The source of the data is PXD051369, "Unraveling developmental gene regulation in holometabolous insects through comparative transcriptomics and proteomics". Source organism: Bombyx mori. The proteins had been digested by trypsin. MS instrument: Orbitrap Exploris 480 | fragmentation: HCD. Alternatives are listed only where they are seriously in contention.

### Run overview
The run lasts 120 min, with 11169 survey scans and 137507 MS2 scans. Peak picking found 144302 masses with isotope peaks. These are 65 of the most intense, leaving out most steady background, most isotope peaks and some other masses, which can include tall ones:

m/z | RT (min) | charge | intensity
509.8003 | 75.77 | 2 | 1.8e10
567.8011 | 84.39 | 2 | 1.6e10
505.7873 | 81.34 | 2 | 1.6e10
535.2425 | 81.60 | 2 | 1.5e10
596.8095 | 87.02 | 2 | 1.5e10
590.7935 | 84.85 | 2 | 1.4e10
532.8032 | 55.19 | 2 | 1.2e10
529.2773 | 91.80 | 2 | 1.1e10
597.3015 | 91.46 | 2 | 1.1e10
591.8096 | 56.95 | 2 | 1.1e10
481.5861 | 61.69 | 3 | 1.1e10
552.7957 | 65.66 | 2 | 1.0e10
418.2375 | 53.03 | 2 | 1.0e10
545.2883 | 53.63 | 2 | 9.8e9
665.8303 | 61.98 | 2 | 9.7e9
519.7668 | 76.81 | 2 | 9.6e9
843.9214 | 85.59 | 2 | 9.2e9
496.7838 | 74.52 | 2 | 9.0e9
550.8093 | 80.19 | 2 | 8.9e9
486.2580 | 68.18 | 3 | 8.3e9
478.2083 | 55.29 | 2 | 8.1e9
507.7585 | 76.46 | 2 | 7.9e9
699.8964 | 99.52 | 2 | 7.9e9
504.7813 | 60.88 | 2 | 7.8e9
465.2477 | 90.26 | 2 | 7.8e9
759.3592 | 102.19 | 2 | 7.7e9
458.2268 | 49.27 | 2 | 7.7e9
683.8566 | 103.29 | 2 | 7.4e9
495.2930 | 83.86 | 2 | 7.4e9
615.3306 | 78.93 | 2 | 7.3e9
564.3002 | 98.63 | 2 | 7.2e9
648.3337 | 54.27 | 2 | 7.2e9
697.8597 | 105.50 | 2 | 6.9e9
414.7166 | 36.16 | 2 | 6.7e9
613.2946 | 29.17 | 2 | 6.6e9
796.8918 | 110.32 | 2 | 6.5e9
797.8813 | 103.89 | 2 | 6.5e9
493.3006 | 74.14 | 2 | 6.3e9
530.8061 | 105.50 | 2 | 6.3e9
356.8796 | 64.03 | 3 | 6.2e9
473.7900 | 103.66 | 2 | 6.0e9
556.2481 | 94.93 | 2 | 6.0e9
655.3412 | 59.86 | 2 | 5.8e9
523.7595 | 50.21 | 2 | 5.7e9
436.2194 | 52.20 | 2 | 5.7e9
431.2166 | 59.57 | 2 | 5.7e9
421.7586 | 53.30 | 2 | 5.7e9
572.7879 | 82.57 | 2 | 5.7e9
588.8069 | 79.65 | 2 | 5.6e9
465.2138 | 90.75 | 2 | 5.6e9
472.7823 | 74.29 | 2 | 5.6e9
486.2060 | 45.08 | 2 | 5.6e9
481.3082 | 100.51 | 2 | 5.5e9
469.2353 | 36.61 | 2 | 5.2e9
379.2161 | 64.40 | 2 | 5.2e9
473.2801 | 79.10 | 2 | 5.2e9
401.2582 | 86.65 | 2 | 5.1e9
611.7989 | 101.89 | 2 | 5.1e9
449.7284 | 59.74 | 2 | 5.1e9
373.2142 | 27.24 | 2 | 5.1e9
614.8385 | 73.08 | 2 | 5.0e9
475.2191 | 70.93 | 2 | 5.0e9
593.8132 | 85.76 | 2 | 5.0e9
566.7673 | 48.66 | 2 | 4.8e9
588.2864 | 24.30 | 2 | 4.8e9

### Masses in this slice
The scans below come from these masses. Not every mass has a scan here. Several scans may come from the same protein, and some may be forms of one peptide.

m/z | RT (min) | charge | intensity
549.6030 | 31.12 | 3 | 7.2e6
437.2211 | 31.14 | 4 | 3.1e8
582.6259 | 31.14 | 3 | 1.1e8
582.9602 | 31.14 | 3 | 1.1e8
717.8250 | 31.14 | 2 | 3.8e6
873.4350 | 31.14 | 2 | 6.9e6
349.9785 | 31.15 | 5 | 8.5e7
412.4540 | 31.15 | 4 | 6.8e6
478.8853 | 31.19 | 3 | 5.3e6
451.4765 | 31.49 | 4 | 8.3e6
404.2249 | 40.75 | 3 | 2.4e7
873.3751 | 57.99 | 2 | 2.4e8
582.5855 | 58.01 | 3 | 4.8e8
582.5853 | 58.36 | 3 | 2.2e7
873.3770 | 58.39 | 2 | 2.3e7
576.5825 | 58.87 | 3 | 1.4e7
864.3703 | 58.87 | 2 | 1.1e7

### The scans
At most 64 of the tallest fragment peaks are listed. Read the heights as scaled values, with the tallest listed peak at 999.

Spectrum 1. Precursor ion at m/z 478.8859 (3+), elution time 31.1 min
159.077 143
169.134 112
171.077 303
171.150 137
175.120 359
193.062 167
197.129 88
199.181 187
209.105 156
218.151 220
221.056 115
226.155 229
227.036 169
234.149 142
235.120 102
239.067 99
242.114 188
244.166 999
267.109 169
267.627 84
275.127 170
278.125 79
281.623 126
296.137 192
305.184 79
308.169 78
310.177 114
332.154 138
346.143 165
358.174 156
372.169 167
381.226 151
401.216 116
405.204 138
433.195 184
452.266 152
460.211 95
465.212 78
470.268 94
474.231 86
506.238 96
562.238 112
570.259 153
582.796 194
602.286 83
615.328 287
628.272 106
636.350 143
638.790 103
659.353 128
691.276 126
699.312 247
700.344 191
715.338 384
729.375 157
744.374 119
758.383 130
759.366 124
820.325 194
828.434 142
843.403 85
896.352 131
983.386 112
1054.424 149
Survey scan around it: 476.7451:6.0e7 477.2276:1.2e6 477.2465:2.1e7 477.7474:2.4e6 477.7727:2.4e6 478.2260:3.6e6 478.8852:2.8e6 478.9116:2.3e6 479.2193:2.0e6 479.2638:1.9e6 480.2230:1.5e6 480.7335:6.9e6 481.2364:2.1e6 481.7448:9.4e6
Proposed sequence: SAHHEEEYAHPK, 0.99
Explained peaks:
159.077 143 b2
169.134 112 ?
171.077 303 ?
171.150 137 ?
175.120 359 ?
193.062 167 ?
197.129 88 ?
199.181 187 ?
209.105 156 ?
218.151 220 ?
221.056 115 ?
226.155 229 y2-H2O
227.036 169 ?
234.149 142 ?
235.120 102 ?
239.067 99 ?
242.114 188 ?
244.166 999 y2
267.109 169 ?
267.627 84 ?
275.127 170 ?
278.125 79 b3-H2O
281.623 126 b5 2+
296.137 192 b3
305.184 79 ?
308.169 78 y5 2+
310.177 114 ?
332.154 138 ?
346.143 165 b6 2+
358.174 156 ?
372.169 167 YAH internal
381.226 151 y3
401.216 116 ?
405.204 138 a4
433.195 184 b4
452.266 152 y4
460.211 95 ?
465.212 78 ?
470.268 94 ?
474.231 86 ?
506.238 96 ?
562.238 112 b5
570.259 153 y9 2+
582.796 194 ?
602.286 83 ?
615.328 287 y5
628.272 106 ?
636.350 143 ?
638.790 103 y10 2+
659.353 128 ?
691.276 126 b6
699.312 247 ?
700.344 191 ?
715.338 384 ?
729.375 157 ?
744.374 119 y6
758.383 130 ?
759.366 124 ?
820.325 194 b7
828.434 142 ?
843.403 85 ?
896.352 131 ?
983.386 112 b8
1054.424 149 b9

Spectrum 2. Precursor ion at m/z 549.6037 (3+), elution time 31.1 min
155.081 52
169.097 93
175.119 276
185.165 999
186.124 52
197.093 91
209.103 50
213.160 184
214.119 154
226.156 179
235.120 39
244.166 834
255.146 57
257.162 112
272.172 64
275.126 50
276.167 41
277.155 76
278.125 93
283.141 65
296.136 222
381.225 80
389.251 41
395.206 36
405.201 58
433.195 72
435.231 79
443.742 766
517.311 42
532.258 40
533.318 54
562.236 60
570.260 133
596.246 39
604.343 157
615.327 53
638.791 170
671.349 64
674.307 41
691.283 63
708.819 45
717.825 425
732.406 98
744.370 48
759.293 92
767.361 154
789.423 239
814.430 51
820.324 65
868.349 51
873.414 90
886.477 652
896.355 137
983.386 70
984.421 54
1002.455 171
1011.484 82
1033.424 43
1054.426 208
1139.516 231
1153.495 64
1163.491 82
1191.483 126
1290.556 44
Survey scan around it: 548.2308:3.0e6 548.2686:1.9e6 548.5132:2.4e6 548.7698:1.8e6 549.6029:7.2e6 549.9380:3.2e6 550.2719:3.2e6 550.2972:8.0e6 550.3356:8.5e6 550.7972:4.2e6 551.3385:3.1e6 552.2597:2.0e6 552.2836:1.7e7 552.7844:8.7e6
Relative to scan 1, this peptide measures about 212.15 Da heavier. The peaks in common include scan 1's y2, y3, y5, y6, y9 2+ and y10 2+.
Proposed sequence: LVSAHHEEEYAHPK, 0.99
Explained peaks:
155.081 52 ?
169.097 93 ?
175.119 276 ?
185.165 999 a2
186.124 52 ?
197.093 91 ?
209.103 50 AH internal
213.160 184 b2
214.119 154 ?
226.156 179 y2-H2O
235.120 39 HP internal
244.166 834 y2
255.146 57 ?
257.162 112 ?
272.172 64 ?
275.126 50 HH internal
276.167 41 ?
277.155 76 ?
278.125 93 SAH-H2O internal
283.141 65 ?
296.136 222 SAH internal
381.225 80 y3
389.251 41 ?
395.206 36 VSAH internal
405.201 58 ?
433.195 72 SAHH internal
435.231 79 ?
443.742 766 ?
517.311 42 ?
532.258 40 ?
533.318 54 ?
562.236 60 ?
570.260 133 y9 2+
596.246 39 ?
604.343 157 ?
615.327 53 y5
638.791 170 y10 2+
671.349 64 ?
674.307 41 y11 2+
691.283 63 ?
708.819 45 y12-H2O 2+
717.825 425 y12 2+
732.406 98 ?
744.370 48 y6
759.293 92 ?
767.361 154 y13 2+
789.423 239 ?
814.430 51 ?
820.324 65 ?
868.349 51 ?
873.414 90 y7
886.477 652 ?
896.355 137 ?
983.386 70 ?
984.421 54 ?
1002.455 171 y8
1011.484 82 ?
1033.424 43 ?
1054.426 208 ?
1139.516 231 y9
1153.495 64 ?
1163.491 82 ?
1191.483 126 ?
1290.556 44 ?

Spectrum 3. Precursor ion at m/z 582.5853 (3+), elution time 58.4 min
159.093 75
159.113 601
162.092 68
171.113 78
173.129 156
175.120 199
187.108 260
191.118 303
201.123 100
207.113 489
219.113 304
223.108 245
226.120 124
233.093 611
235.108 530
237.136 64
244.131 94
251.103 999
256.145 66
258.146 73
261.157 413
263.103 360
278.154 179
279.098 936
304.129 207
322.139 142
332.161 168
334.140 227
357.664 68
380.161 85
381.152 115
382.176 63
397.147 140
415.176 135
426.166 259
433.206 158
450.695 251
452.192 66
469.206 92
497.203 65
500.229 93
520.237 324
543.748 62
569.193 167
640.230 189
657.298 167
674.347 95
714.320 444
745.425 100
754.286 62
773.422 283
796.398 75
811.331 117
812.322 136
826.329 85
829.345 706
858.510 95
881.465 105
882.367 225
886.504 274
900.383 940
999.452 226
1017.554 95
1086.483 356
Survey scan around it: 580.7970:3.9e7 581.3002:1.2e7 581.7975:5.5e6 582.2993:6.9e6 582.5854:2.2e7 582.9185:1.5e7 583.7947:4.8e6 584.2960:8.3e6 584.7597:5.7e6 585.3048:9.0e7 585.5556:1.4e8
Proposed sequence: YDFAYSVADGHSGDNK, 0.99
Explained peaks:
159.093 75 ?
159.113 601 SV-CO internal
162.092 68 ?
171.113 78 VA internal
173.129 156 ?
175.120 199 ?
187.108 260 SV internal
191.118 303 FA-CO internal
201.123 100 ?
207.113 489 AY-CO internal
219.113 304 FA internal
223.108 245 ?
226.120 124 ?
233.093 611 ?
235.108 530 AY internal
237.136 64 ?
244.131 94 y2-NH3
251.103 999 a2
256.145 66 ?
258.146 73 SVA internal
261.157 413 y2
263.103 360 DF internal
278.154 179 ?
279.098 936 b2
304.129 207 AYS-H2O internal
322.139 142 AYS internal
332.161 168 ?
334.140 227 DFA internal
357.664 68 y7 2+
380.161 85 ?
381.152 115 ADGH internal
382.176 63 FAY internal
397.147 140 DGHS internal
415.176 135 y8 2+
426.166 259 b3
433.206 158 y4
450.695 251 y9 2+
452.192 66 ?
469.206 92 a4
497.203 65 b4
500.229 93 y10 2+
520.237 324 y5
543.748 62 y11 2+
569.193 167 ?
640.230 189 ?
657.298 167 y6
674.347 95 ?
714.320 444 y7
745.425 100 ?
754.286 62 ?
773.422 283 ?
796.398 75 ?
811.331 117 y8-H2O
812.322 136 y8-NH3
826.329 85 ?
829.345 706 y8
858.510 95 ?
881.465 105 ?
882.367 225 y9-H2O
886.504 274 ?
900.383 940 y9
999.452 226 y10
1017.554 95 ?
1086.483 356 y11

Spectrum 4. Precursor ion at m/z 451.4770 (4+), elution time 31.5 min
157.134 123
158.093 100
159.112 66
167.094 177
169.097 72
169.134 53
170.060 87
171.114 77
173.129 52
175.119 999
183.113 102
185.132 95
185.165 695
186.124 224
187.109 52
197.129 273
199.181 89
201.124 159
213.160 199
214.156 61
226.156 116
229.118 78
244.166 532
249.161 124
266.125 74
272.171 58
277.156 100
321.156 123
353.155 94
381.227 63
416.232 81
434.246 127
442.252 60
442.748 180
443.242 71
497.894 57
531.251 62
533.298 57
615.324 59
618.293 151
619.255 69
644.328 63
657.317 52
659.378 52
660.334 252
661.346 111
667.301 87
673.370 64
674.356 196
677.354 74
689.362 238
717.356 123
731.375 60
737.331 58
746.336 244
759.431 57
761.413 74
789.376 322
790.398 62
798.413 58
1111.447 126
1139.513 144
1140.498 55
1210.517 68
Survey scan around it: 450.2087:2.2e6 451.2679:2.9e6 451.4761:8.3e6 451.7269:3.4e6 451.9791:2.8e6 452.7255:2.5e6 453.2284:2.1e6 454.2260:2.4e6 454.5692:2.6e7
Compared with scan 2, this peptide measures about 156.09 Da heavier. The peaks in common include scan 2's y2, y3, y5 and y9.
Proposed sequence: VLVSAH(cam)HEEEYAHPK, 0.60; VLVSAHH(cam)EEEYAHPK, 0.10
Explained peaks, assuming the first:
157.134 123 ?
158.093 100 ?
159.112 66 ?
167.094 177 ?
169.097 72 ?
169.134 53 ?
170.060 87 ?
171.114 77 ?
173.129 52 ?
175.119 999 ?
183.113 102 ?
185.132 95 ?
185.165 695 a2
186.124 224 ?
187.109 52 ?
197.129 273 ?
199.181 89 ?
201.124 159 ?
213.160 199 b2
214.156 61 ?
226.156 116 y2-H2O
229.118 78 ?
244.166 532 y2
249.161 124 ?
266.125 74 ?
272.171 58 ?
277.156 100 ?
321.156 123 ?
353.155 94 SAH(cam) internal
381.227 63 y3
416.232 81 ?
434.246 127 ?
442.252 60 ?
442.748 180 ?
443.242 71 ?
497.894 57 y12 3+
531.251 62 ?
533.298 57 ?
615.324 59 y5
618.293 151 ?
619.255 69 ?
644.328 63 ?
657.317 52 ?
659.378 52 ?
660.334 252 ?
661.346 111 ?
667.301 87 y10 2+
673.370 64 ?
674.356 196 ?
677.354 74 ?
689.362 238 ?
717.356 123 ?
731.375 60 ?
737.331 58 y12-H2O 2+
746.336 244 y12 2+
759.431 57 ?
761.413 74 ?
789.376 322 ?
790.398 62 ?
798.413 58 ?
1111.447 126 ?
1139.513 144 y9
1140.498 55 ?
1210.517 68 ?

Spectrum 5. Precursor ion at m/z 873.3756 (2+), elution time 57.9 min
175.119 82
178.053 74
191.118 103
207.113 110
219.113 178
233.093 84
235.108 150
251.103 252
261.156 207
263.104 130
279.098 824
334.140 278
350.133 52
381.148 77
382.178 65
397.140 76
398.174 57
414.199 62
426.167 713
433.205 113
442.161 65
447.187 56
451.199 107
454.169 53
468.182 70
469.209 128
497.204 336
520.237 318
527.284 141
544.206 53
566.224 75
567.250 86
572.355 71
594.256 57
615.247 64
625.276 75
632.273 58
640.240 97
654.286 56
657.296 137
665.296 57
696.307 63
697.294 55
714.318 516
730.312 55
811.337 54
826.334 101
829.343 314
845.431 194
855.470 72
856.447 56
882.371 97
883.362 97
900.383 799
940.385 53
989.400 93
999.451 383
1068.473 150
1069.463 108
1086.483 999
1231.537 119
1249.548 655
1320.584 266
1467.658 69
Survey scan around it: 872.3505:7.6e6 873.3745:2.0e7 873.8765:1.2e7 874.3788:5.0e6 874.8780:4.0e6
Same neutral mass as scan 3, at another charge and at about the same time. The peaks in common include that scan's y4, y5, y6, y7, y8, y9, y10 and y11.
Proposed sequence: YDFAYSVADGHSGDNK, 0.99
Explained peaks:
175.119 82 ?
178.053 74 ?
191.118 103 FA-CO internal
207.113 110 AY-CO internal
219.113 178 FA internal
233.093 84 ?
235.108 150 AY internal
251.103 252 a2
261.156 207 y2
263.104 130 DF internal
279.098 824 b2
334.140 278 DFA internal
350.133 52 ?
381.148 77 ?
382.178 65 FAY internal
397.140 76 ?
398.174 57 a3
414.199 62 ?
426.167 713 b3
433.205 113 y4
442.161 65 ?
447.187 56 ?
451.199 107 ?
454.169 53 ?
468.182 70 ?
469.209 128 a4
497.204 336 b4
520.237 318 y5
527.284 141 ?
544.206 53 ?
566.224 75 ?
567.250 86 ?
572.355 71 ?
594.256 57 ?
615.247 64 ?
625.276 75 y12 2+
632.273 58 ?
640.240 97 ?
654.286 56 ?
657.296 137 y6
665.296 57 ?
696.307 63 y7-H2O
697.294 55 y7-NH3
714.318 516 y7
730.312 55 ?
811.337 54 y8-H2O
826.334 101 ?
829.343 314 y8
845.431 194 ?
855.470 72 ?
856.447 56 ?
882.371 97 y9-H2O
883.362 97 y9-NH3
900.383 799 y9
940.385 53 ?
989.400 93 ?
999.451 383 y10
1068.473 150 y11-H2O
1069.463 108 y11-NH3
1086.483 999 y11
1231.537 119 y12-H2O
1249.548 655 y12
1320.584 266 y13
1467.658 69 y14

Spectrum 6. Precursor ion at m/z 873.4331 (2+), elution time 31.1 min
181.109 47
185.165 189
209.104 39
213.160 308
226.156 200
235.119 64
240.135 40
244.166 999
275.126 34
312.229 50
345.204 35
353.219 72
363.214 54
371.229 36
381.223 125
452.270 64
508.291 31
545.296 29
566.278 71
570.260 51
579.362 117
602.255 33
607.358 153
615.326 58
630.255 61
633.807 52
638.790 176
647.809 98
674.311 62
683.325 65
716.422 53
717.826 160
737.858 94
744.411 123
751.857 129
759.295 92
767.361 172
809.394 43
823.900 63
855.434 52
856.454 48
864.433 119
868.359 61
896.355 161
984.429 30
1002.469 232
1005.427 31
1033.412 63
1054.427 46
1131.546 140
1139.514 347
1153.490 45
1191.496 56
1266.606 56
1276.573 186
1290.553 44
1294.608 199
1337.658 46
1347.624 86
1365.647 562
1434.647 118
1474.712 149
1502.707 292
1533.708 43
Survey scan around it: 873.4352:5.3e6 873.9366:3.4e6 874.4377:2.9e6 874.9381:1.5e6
Relative to scan 2, the neutral mass is about 99.06 Da heavier. The two peak together, so the shorter may have broken off the longer in the ion source. Shared peaks include that scan's y3, y5, y9, y9 2+, y10 2+, y11 2+, y12 2+ and y13 2+. Shifted by that mass: scan 2's b2 to 312.23 (b3 here).
Proposed sequence: VLVSAHHEEEYAHPK, 0.99
Explained peaks:
181.109 47 AH-CO internal
185.165 189 a2
209.104 39 AH internal
213.160 308 b2
226.156 200 y2-H2O
235.119 64 HP internal
240.135 40 ?
244.166 999 y2
275.126 34 HH internal
312.229 50 b3
345.204 35 ?
353.219 72 ?
363.214 54 y3-H2O
371.229 36 LVSA internal
381.223 125 y3
452.270 64 ?
508.291 31 ?
545.296 29 ?
566.278 71 b10 2+
570.260 51 y9 2+
579.362 117 a6
602.255 33 ?
607.358 153 b6
615.326 58 y5
630.255 61 ?
633.807 52 ?
638.790 176 y10 2+
647.809 98 b11 2+
674.311 62 y11 2+
683.325 65 b12 2+
716.422 53 a7
717.826 160 y12 2+
737.858 94 ?
744.411 123 b7
751.857 129 b13 2+
759.295 92 ?
767.361 172 y13 2+
809.394 43 ?
823.900 63 y14 2+
855.434 52 ?
856.454 48 ?
864.433 119 p-H2O 2+
868.359 61 ?
896.355 161 ?
984.429 30 ?
1002.469 232 ?
1005.427 31 ?
1033.412 63 ?
1054.427 46 ?
1131.546 140 b10
1139.514 347 y9
1153.490 45 ?
1191.496 56 ?
1266.606 56 a11
1276.573 186 y10
1290.553 44 ?
1294.608 199 b11
1337.658 46 a12
1347.624 86 ?
1365.647 562 b12
1434.647 118 y12
1474.712 149 a13
1502.707 292 b13
1533.708 43 y13

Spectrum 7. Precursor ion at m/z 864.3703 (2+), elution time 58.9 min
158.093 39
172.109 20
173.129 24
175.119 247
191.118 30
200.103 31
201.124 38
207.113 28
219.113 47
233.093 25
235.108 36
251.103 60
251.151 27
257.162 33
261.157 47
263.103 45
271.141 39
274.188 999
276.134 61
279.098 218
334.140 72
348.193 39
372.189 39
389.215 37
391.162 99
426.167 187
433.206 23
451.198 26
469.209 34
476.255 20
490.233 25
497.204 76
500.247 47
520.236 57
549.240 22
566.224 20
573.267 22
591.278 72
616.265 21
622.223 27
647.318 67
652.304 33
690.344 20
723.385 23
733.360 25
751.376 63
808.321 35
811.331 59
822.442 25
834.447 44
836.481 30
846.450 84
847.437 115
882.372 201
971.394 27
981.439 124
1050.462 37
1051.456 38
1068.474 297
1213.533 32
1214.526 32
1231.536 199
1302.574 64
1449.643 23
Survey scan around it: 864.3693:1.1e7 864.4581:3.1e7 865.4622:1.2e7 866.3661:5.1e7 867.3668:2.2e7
Against scan 3, this peptide measures about 18.01 Da lighter. Recurring here: scan 3's b2, b3, b4, y2, y4 and y5. Shifted by that mass: scan 3's y8 to 811.33, y9 to 882.37, y10 to 981.44, y11 to 1068.47.
Proposed sequence: YDFAYSVAD(-h2o)GHSGDNK, 0.85
Explained peaks:
158.093 39 ?
172.109 20 ?
173.129 24 ?
175.119 247 ?
191.118 30 ?
200.103 31 ?
201.124 38 ?
207.113 28 ?
219.113 47 ?
233.093 25 ?
235.108 36 ?
251.103 60 a2
251.151 27 ?
257.162 33 ?
261.157 47 y2
263.103 45 ?
271.141 39 ?
274.188 999 ?
276.134 61 ?
279.098 218 b2
334.140 72 DFA internal
348.193 39 ?
372.189 39 ?
389.215 37 ?
391.162 99 ?
426.167 187 b3
433.206 23 y4
451.198 26 ?
469.209 34 a4
476.255 20 ?
490.233 25 ?
497.204 76 b4
500.247 47 ?
520.236 57 y5
549.240 22 ?
566.224 20 ?
573.267 22 ?
591.278 72 ?
616.265 21 y12 2+
622.223 27 ?
647.318 67 ?
652.304 33 ?
690.344 20 ?
723.385 23 ?
733.360 25 ?
751.376 63 ?
808.321 35 ?
811.331 59 y8
822.442 25 ?
834.447 44 ?
836.481 30 ?
846.450 84 ?
847.437 115 ?
882.372 201 y9
971.394 27 ?
981.439 124 y10
1050.462 37 y11-H2O
1051.456 38 ?
1068.474 297 y11
1213.533 32 y12-H2O
1214.526 32 y12-H2O 13C
1231.536 199 y12
1302.574 64 y13
1449.643 23 y14

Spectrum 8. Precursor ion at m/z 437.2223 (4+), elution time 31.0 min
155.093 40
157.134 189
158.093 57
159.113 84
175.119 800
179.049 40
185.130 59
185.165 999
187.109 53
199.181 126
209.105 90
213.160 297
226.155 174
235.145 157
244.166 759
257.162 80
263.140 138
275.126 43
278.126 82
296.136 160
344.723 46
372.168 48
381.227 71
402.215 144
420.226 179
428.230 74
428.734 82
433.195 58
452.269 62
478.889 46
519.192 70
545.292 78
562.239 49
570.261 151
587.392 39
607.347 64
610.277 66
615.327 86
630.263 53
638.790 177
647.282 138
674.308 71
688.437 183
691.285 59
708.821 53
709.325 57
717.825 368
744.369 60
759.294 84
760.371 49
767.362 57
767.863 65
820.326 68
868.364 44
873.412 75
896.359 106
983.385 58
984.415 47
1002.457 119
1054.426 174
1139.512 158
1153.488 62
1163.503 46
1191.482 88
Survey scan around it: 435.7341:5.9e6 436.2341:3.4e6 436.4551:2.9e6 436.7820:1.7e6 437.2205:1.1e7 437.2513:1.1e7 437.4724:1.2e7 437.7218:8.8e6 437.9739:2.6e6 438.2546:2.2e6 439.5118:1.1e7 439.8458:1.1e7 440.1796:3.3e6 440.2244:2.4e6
Same neutral mass as scan 6, in a different charge state and at about the same time. The peaks in common include scan 6's y3, y5, y9, y9 2+, y10 2+, y11 2+, y12 2+ and y13 2+.
Proposed sequence: VLVSAHHEEEYAHPK, 0.99
Explained peaks:
155.093 40 ?
157.134 189 ?
158.093 57 ?
159.113 84 VS-CO internal
175.119 800 ?
179.049 40 ?
185.130 59 ?
185.165 999 a2
187.109 53 VS internal
199.181 126 ?
209.105 90 AH internal
213.160 297 b2
226.155 174 y2-H2O
235.145 157 ?
244.166 759 y2
257.162 80 ?
263.140 138 ?
275.126 43 HH internal
278.126 82 SAH-H2O internal
296.136 160 SAH internal
344.723 46 ?
372.168 48 YAH internal
381.227 71 y3
402.215 144 ?
420.226 179 ?
428.230 74 b8-H2O 2+
428.734 82 ?
433.195 58 SAHH internal
452.269 62 ?
478.889 46 y12 3+
519.192 70 ?
545.292 78 ?
562.239 49 ?
570.261 151 y9 2+
587.392 39 ?
607.347 64 ?
610.277 66 ?
615.327 86 y5
630.263 53 ?
638.790 177 y10 2+
647.282 138 ?
674.308 71 y11 2+
688.437 183 ?
691.285 59 ?
708.821 53 y12-H2O 2+
709.325 57 y12-H2O 2+ 13C
717.825 368 y12 2+
744.369 60 y6
759.294 84 ?
760.371 49 ?
767.362 57 y13 2+
767.863 65 y13 2+ 13C
820.326 68 ?
868.364 44 ?
873.412 75 y7
896.359 106 ?
983.385 58 ?
984.415 47 ?
1002.457 119 y8
1054.426 174 ?
1139.512 158 y9
1153.488 62 ?
1163.503 46 ?
1191.482 88 ?

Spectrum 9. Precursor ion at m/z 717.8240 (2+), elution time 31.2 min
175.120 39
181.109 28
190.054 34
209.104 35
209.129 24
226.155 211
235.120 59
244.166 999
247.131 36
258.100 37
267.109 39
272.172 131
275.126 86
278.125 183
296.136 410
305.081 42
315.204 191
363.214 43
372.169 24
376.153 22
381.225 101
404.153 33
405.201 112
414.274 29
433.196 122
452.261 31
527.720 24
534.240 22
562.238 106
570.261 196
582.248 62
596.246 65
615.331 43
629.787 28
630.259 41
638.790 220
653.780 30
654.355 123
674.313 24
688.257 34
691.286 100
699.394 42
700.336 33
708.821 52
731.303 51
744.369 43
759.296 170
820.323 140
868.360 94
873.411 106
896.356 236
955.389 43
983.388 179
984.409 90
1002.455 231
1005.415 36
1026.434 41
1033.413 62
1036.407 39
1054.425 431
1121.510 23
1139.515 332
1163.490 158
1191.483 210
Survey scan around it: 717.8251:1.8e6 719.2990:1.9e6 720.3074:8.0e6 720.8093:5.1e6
Same neutral mass as scan 1, at another charge and at about the same time. Shared peaks include that scan's b9, y2, y3, y4, y5, y6, y9 2+ and y10 2+.
Proposed sequence: SAHHEEEYAHPK, 0.99
Explained peaks:
175.120 39 ?
181.109 28 AH-CO internal
190.054 34 ?
209.104 35 AH internal
209.129 24 ?
226.155 211 y2-H2O
235.120 59 HP internal
244.166 999 y2
247.131 36 HH-CO internal
258.100 37 ?
267.109 39 HE internal
272.172 131 ?
275.126 86 HH internal
278.125 183 b3-H2O
296.136 410 b3
305.081 42 ?
315.204 191 ?
363.214 43 y3-H2O
372.169 24 YAH internal
376.153 22 ?
381.225 101 y3
404.153 33 ?
405.201 112 a4
414.274 29 ?
433.196 122 b4
452.261 31 y4
527.720 24 b9 2+
534.240 22 a5
562.238 106 b5
570.261 196 y9 2+
582.248 62 ?
596.246 65 b10 2+
615.331 43 y5
629.787 28 y10-H2O 2+
630.259 41 ?
638.790 220 y10 2+
653.780 30 ?
654.355 123 ?
674.313 24 y11 2+
688.257 34 ?
691.286 100 b6
699.394 42 ?
700.336 33 ?
708.821 52 p-H2O 2+
731.303 51 ?
744.369 43 y6
759.296 170 ?
820.323 140 b7
868.360 94 ?
873.411 106 y7
896.356 236 ?
955.389 43 a8
983.388 179 b8
984.409 90 ?
1002.455 231 y8
1005.415 36 ?
1026.434 41 a9
1033.413 62 ?
1036.407 39 b9-H2O
1054.425 431 b9
1121.510 23 y9-H2O
1139.515 332 y9
1163.490 158 a10
1191.483 210 b10

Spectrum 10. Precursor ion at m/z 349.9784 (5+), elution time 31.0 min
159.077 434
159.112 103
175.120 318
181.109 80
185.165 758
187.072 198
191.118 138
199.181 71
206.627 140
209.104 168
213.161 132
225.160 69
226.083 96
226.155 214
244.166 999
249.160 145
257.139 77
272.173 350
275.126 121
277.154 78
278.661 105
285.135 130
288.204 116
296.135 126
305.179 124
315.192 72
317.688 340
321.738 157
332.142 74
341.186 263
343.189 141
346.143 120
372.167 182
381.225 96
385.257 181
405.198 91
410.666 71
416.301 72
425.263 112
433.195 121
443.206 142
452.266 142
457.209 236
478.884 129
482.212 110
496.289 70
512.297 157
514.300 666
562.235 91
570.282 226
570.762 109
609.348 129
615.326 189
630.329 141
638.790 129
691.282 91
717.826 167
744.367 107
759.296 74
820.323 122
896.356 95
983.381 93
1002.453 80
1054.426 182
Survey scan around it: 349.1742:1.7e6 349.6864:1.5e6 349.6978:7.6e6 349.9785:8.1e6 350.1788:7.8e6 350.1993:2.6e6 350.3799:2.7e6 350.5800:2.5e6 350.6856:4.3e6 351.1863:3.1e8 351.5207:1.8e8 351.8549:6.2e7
Same neutral mass as scan 6, at another charge and at about the same time. The peaks in common include scan 6's b2, y2, y3, y5, y10 2+ and y12 2+.
Proposed sequence: VLVSAHHEEEYAHPK, 0.99
Explained peaks:
159.077 434 ?
159.112 103 ?
175.120 318 ?
181.109 80 ?
185.165 758 a2
187.072 198 ?
191.118 138 y3 2+
199.181 71 ?
206.627 140 ?
209.104 168 ?
213.161 132 b2
225.160 69 ?
226.083 96 ?
226.155 214 y2-H2O
244.166 999 y2
249.160 145 ?
257.139 77 ?
272.173 350 ?
275.126 121 ?
277.154 78 ?
278.661 105 ?
285.135 130 ?
288.204 116 ?
296.135 126 SAH internal
305.179 124 ?
315.192 72 ?
317.688 340 ?
321.738 157 ?
332.142 74 ?
341.186 263 ?
343.189 141 ?
346.143 120 ?
372.167 182 YAH internal
381.225 96 y3
385.257 181 ?
405.198 91 ?
410.666 71 ?
416.301 72 ?
425.263 112 ?
433.195 121 SAHH internal
443.206 142 ?
452.266 142 y4
457.209 236 ?
478.884 129 y12 3+
482.212 110 ?
496.289 70 ?
512.297 157 ?
514.300 666 ?
562.235 91 ?
570.282 226 ?
570.762 109 ?
609.348 129 ?
615.326 189 y5
630.329 141 ?
638.790 129 y10 2+
691.282 91 ?
717.826 167 y12 2+
744.367 107 y6
759.296 74 ?
820.323 122 ?
896.356 95 ?
983.381 93 ?
1002.453 80 y8
1054.426 182 ?

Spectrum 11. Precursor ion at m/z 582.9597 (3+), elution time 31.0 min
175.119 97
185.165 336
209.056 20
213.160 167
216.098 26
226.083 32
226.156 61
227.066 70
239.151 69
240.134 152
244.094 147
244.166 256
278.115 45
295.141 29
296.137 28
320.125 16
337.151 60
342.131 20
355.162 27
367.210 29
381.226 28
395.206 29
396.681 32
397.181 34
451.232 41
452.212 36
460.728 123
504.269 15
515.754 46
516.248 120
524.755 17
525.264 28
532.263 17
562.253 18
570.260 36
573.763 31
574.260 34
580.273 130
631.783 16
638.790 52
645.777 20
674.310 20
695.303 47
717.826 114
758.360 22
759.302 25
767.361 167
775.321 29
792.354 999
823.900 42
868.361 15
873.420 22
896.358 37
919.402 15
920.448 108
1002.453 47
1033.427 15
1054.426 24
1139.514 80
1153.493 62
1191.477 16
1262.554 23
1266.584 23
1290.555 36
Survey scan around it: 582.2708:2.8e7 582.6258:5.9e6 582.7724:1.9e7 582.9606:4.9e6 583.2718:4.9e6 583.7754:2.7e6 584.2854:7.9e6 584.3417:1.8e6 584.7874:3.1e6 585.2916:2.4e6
Proposed sequence: VLVSAHHEEEYAHPK via the M+1 peak, 0.99
Explained peaks:
175.119 97 ?
185.165 336 a2
209.056 20 ?
213.160 167 b2
216.098 26 ?
226.083 32 ?
226.156 61 y2-H2O
227.066 70 ?
239.151 69 ?
240.134 152 ?
244.094 147 ?
244.166 256 y2
278.115 45 ?
295.141 29 ?
296.137 28 SAH internal
320.125 16 ?
337.151 60 ?
342.131 20 ?
355.162 27 ?
367.210 29 ?
381.226 28 y3
395.206 29 VSAH internal
396.681 32 ?
397.181 34 ?
451.232 41 ?
452.212 36 ?
460.728 123 ?
504.269 15 ?
515.754 46 ?
516.248 120 ?
524.755 17 ?
525.264 28 ?
532.263 17 ?
562.253 18 ?
570.260 36 y9 2+
573.763 31 ?
574.260 34 ?
580.273 130 ?
631.783 16 ?
638.790 52 y10 2+
645.777 20 ?
674.310 20 y11 2+
695.303 47 ?
717.826 114 y12 2+
758.360 22 y13-H2O 2+
759.302 25 ?
767.361 167 y13 2+
775.321 29 ?
792.354 999 ?
823.900 42 y14 2+
868.361 15 ?
873.420 22 y7
896.358 37 ?
919.402 15 ?
920.448 108 ?
1002.453 47 y8
1033.427 15 ?
1054.426 24 ?
1139.514 80 y9
1153.493 62 ?
1191.477 16 ?
1262.554 23 ?
1266.584 23 ?
1290.555 36 ?

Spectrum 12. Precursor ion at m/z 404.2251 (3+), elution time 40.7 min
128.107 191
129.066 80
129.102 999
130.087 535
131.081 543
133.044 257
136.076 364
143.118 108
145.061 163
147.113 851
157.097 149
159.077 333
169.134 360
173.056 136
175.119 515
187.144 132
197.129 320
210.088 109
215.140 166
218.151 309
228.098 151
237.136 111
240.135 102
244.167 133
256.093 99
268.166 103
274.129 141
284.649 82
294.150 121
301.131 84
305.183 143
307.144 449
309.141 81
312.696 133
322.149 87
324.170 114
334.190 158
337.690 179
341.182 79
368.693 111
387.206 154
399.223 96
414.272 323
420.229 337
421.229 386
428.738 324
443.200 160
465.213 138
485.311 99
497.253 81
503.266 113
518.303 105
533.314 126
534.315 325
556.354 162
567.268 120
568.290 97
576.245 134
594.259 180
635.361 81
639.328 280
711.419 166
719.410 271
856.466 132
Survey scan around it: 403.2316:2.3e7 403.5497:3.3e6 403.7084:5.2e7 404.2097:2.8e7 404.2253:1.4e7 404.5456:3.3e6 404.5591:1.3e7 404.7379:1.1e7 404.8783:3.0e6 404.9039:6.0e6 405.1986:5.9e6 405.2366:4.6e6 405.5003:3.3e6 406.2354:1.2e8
Proposed sequence: ASPVHYAAPVAK, 0.99
Explained peaks:
128.107 191 ?
129.066 80 ?
129.102 999 y1-H2O
130.087 535 y1-NH3
131.081 543 a2
133.044 257 ?
136.076 364 imm. Y
143.118 108 ?
145.061 163 ?
147.113 851 y1
157.097 149 ?
159.077 333 b2
169.134 360 ?
173.056 136 ?
175.119 515 ?
187.144 132 ?
197.129 320 ?
210.088 109 ?
215.140 166 ?
218.151 309 y2
228.098 151 ?
237.136 111 ?
240.135 102 AAP internal
244.167 133 ?
256.093 99 ?
268.166 103 APV internal
274.129 141 ?
284.649 82 ?
294.150 121 ?
301.131 84 ?
305.183 143 ?
307.144 449 ?
309.141 81 ?
312.696 133 ?
322.149 87 ?
324.170 114 ?
334.190 158 PVH internal
337.690 179 ?
341.182 79 ?
368.693 111 ?
387.206 154 ?
399.223 96 ?
414.272 323 y4
420.229 337 y8-NH3 2+
421.229 386 ?
428.738 324 y8 2+
443.200 160 ?
465.213 138 ?
485.311 99 y5
497.253 81 PVHY internal
503.266 113 ?
518.303 105 ?
533.314 126 ?
534.315 325 ?
556.354 162 ?
567.268 120 ?
568.290 97 PVHYA internal
576.245 134 ?
594.259 180 ?
635.361 81 ?
639.328 280 PVHYAA internal
711.419 166 ?
719.410 271 y7
856.466 132 y8

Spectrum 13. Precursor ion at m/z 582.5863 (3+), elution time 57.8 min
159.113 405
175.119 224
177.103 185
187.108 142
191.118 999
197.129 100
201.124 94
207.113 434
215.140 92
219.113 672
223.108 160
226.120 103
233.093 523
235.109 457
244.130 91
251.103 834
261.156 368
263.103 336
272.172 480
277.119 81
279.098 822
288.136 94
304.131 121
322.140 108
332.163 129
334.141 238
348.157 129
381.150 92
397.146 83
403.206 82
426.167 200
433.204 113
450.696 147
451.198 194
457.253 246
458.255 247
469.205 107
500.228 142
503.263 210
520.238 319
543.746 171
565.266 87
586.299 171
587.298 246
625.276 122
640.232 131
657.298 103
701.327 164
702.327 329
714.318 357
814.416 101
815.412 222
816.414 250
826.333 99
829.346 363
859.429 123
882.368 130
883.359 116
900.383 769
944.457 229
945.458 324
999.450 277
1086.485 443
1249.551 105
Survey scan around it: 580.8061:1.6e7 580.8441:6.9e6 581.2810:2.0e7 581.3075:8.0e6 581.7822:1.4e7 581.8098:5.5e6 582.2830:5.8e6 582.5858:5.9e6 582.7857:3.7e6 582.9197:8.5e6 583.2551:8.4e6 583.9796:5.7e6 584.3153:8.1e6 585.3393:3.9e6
Same neutral mass as scan 5, in a different charge state and at about the same time. Recurring here: that scan's y6, y7, y8, y9, y10, y11, y12 and y12 2+.
Proposed sequence: YDFAYSVADGHSGDNK, 0.99
Explained peaks:
159.113 405 ?
175.119 224 ?
177.103 185 ?
187.108 142 ?
191.118 999 ?
197.129 100 ?
201.124 94 ?
207.113 434 ?
215.140 92 ?
219.113 672 ?
223.108 160 ?
226.120 103 ?
233.093 523 ?
235.109 457 ?
244.130 91 y2-NH3
251.103 834 a2
261.156 368 y2
263.103 336 ?
272.172 480 ?
277.119 81 ?
279.098 822 b2
288.136 94 ?
304.131 121 AYS-H2O internal
322.140 108 AYS internal
332.163 129 ?
334.141 238 DFA internal
348.157 129 ?
381.150 92 ADGH internal
397.146 83 DGHS internal
403.206 82 ?
426.167 200 b3
433.204 113 y4
450.696 147 y9 2+
451.198 194 ?
457.253 246 ?
458.255 247 ?
469.205 107 ?
500.228 142 y10 2+
503.263 210 ?
520.238 319 y5
543.746 171 y11 2+
565.266 87 ?
586.299 171 ?
587.298 246 ?
625.276 122 y12 2+
640.232 131 ?
657.298 103 y6
701.327 164 ?
702.327 329 ?
714.318 357 y7
814.416 101 ?
815.412 222 ?
816.414 250 ?
826.333 99 ?
829.346 363 y8
859.429 123 ?
882.368 130 y9-H2O
883.359 116 y9-NH3
900.383 769 y9
944.457 229 ?
945.458 324 ?
999.450 277 y10
1086.485 443 y11
1249.551 105 y12
Another precursor seems to contribute: AFEIDEPNAR [z=2] - y1 175.12, b2 219.11, b3 348.16, y4 457.25, y5 586.30, y6 701.33

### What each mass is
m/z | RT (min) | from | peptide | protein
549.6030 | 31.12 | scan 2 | LVSAHHEEEYAHPK | bmwcp1b
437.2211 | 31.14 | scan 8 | VLVSAHHEEEYAHPK | bmwcp1b
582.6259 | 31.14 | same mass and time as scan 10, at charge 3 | VLVSAHHEEEYAHPK | bmwcp1b
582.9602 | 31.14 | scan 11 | VLVSAHHEEEYAHPK via the M+1 peak | bmwcp1b
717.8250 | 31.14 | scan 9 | SAHHEEEYAHPK | bmwcp1b
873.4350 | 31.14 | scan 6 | VLVSAHHEEEYAHPK | bmwcp1b
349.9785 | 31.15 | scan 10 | VLVSAHHEEEYAHPK | bmwcp1b
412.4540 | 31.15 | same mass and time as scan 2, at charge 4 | LVSAHHEEEYAHPK | bmwcp1b
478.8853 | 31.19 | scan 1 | SAHHEEEYAHPK | bmwcp1b
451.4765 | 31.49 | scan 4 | VLVSAH(cam)HEEEYAHPK (uncertain) | bmwcp1b, if the peptide is right
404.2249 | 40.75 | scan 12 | ASPVHYAAPVAK | bmwcp1b
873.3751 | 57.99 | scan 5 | YDFAYSVADGHSGDNK | bmwcp1b
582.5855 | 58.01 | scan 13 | YDFAYSVADGHSGDNK | bmwcp1b
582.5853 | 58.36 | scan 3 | YDFAYSVADGHSGDNK | bmwcp1b
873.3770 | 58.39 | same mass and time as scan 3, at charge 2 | YDFAYSVADGHSGDNK | bmwcp1b
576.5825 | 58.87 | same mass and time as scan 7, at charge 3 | YDFAYSVAD(-h2o)GHSGDNK | bmwcp1b
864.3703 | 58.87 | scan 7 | YDFAYSVAD(-h2o)GHSGDNK | bmwcp1b

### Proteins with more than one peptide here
- Scans 1, 2, 3, 5, 6, 7, 8, 9, 10, 11, 12 and 13: 5 peptides of Cuticle protein (bmwcp1b, Q9BPR8). These scans cover residues 110-121 and 129-159 of its 222 residues. Scan 4 may belong here too.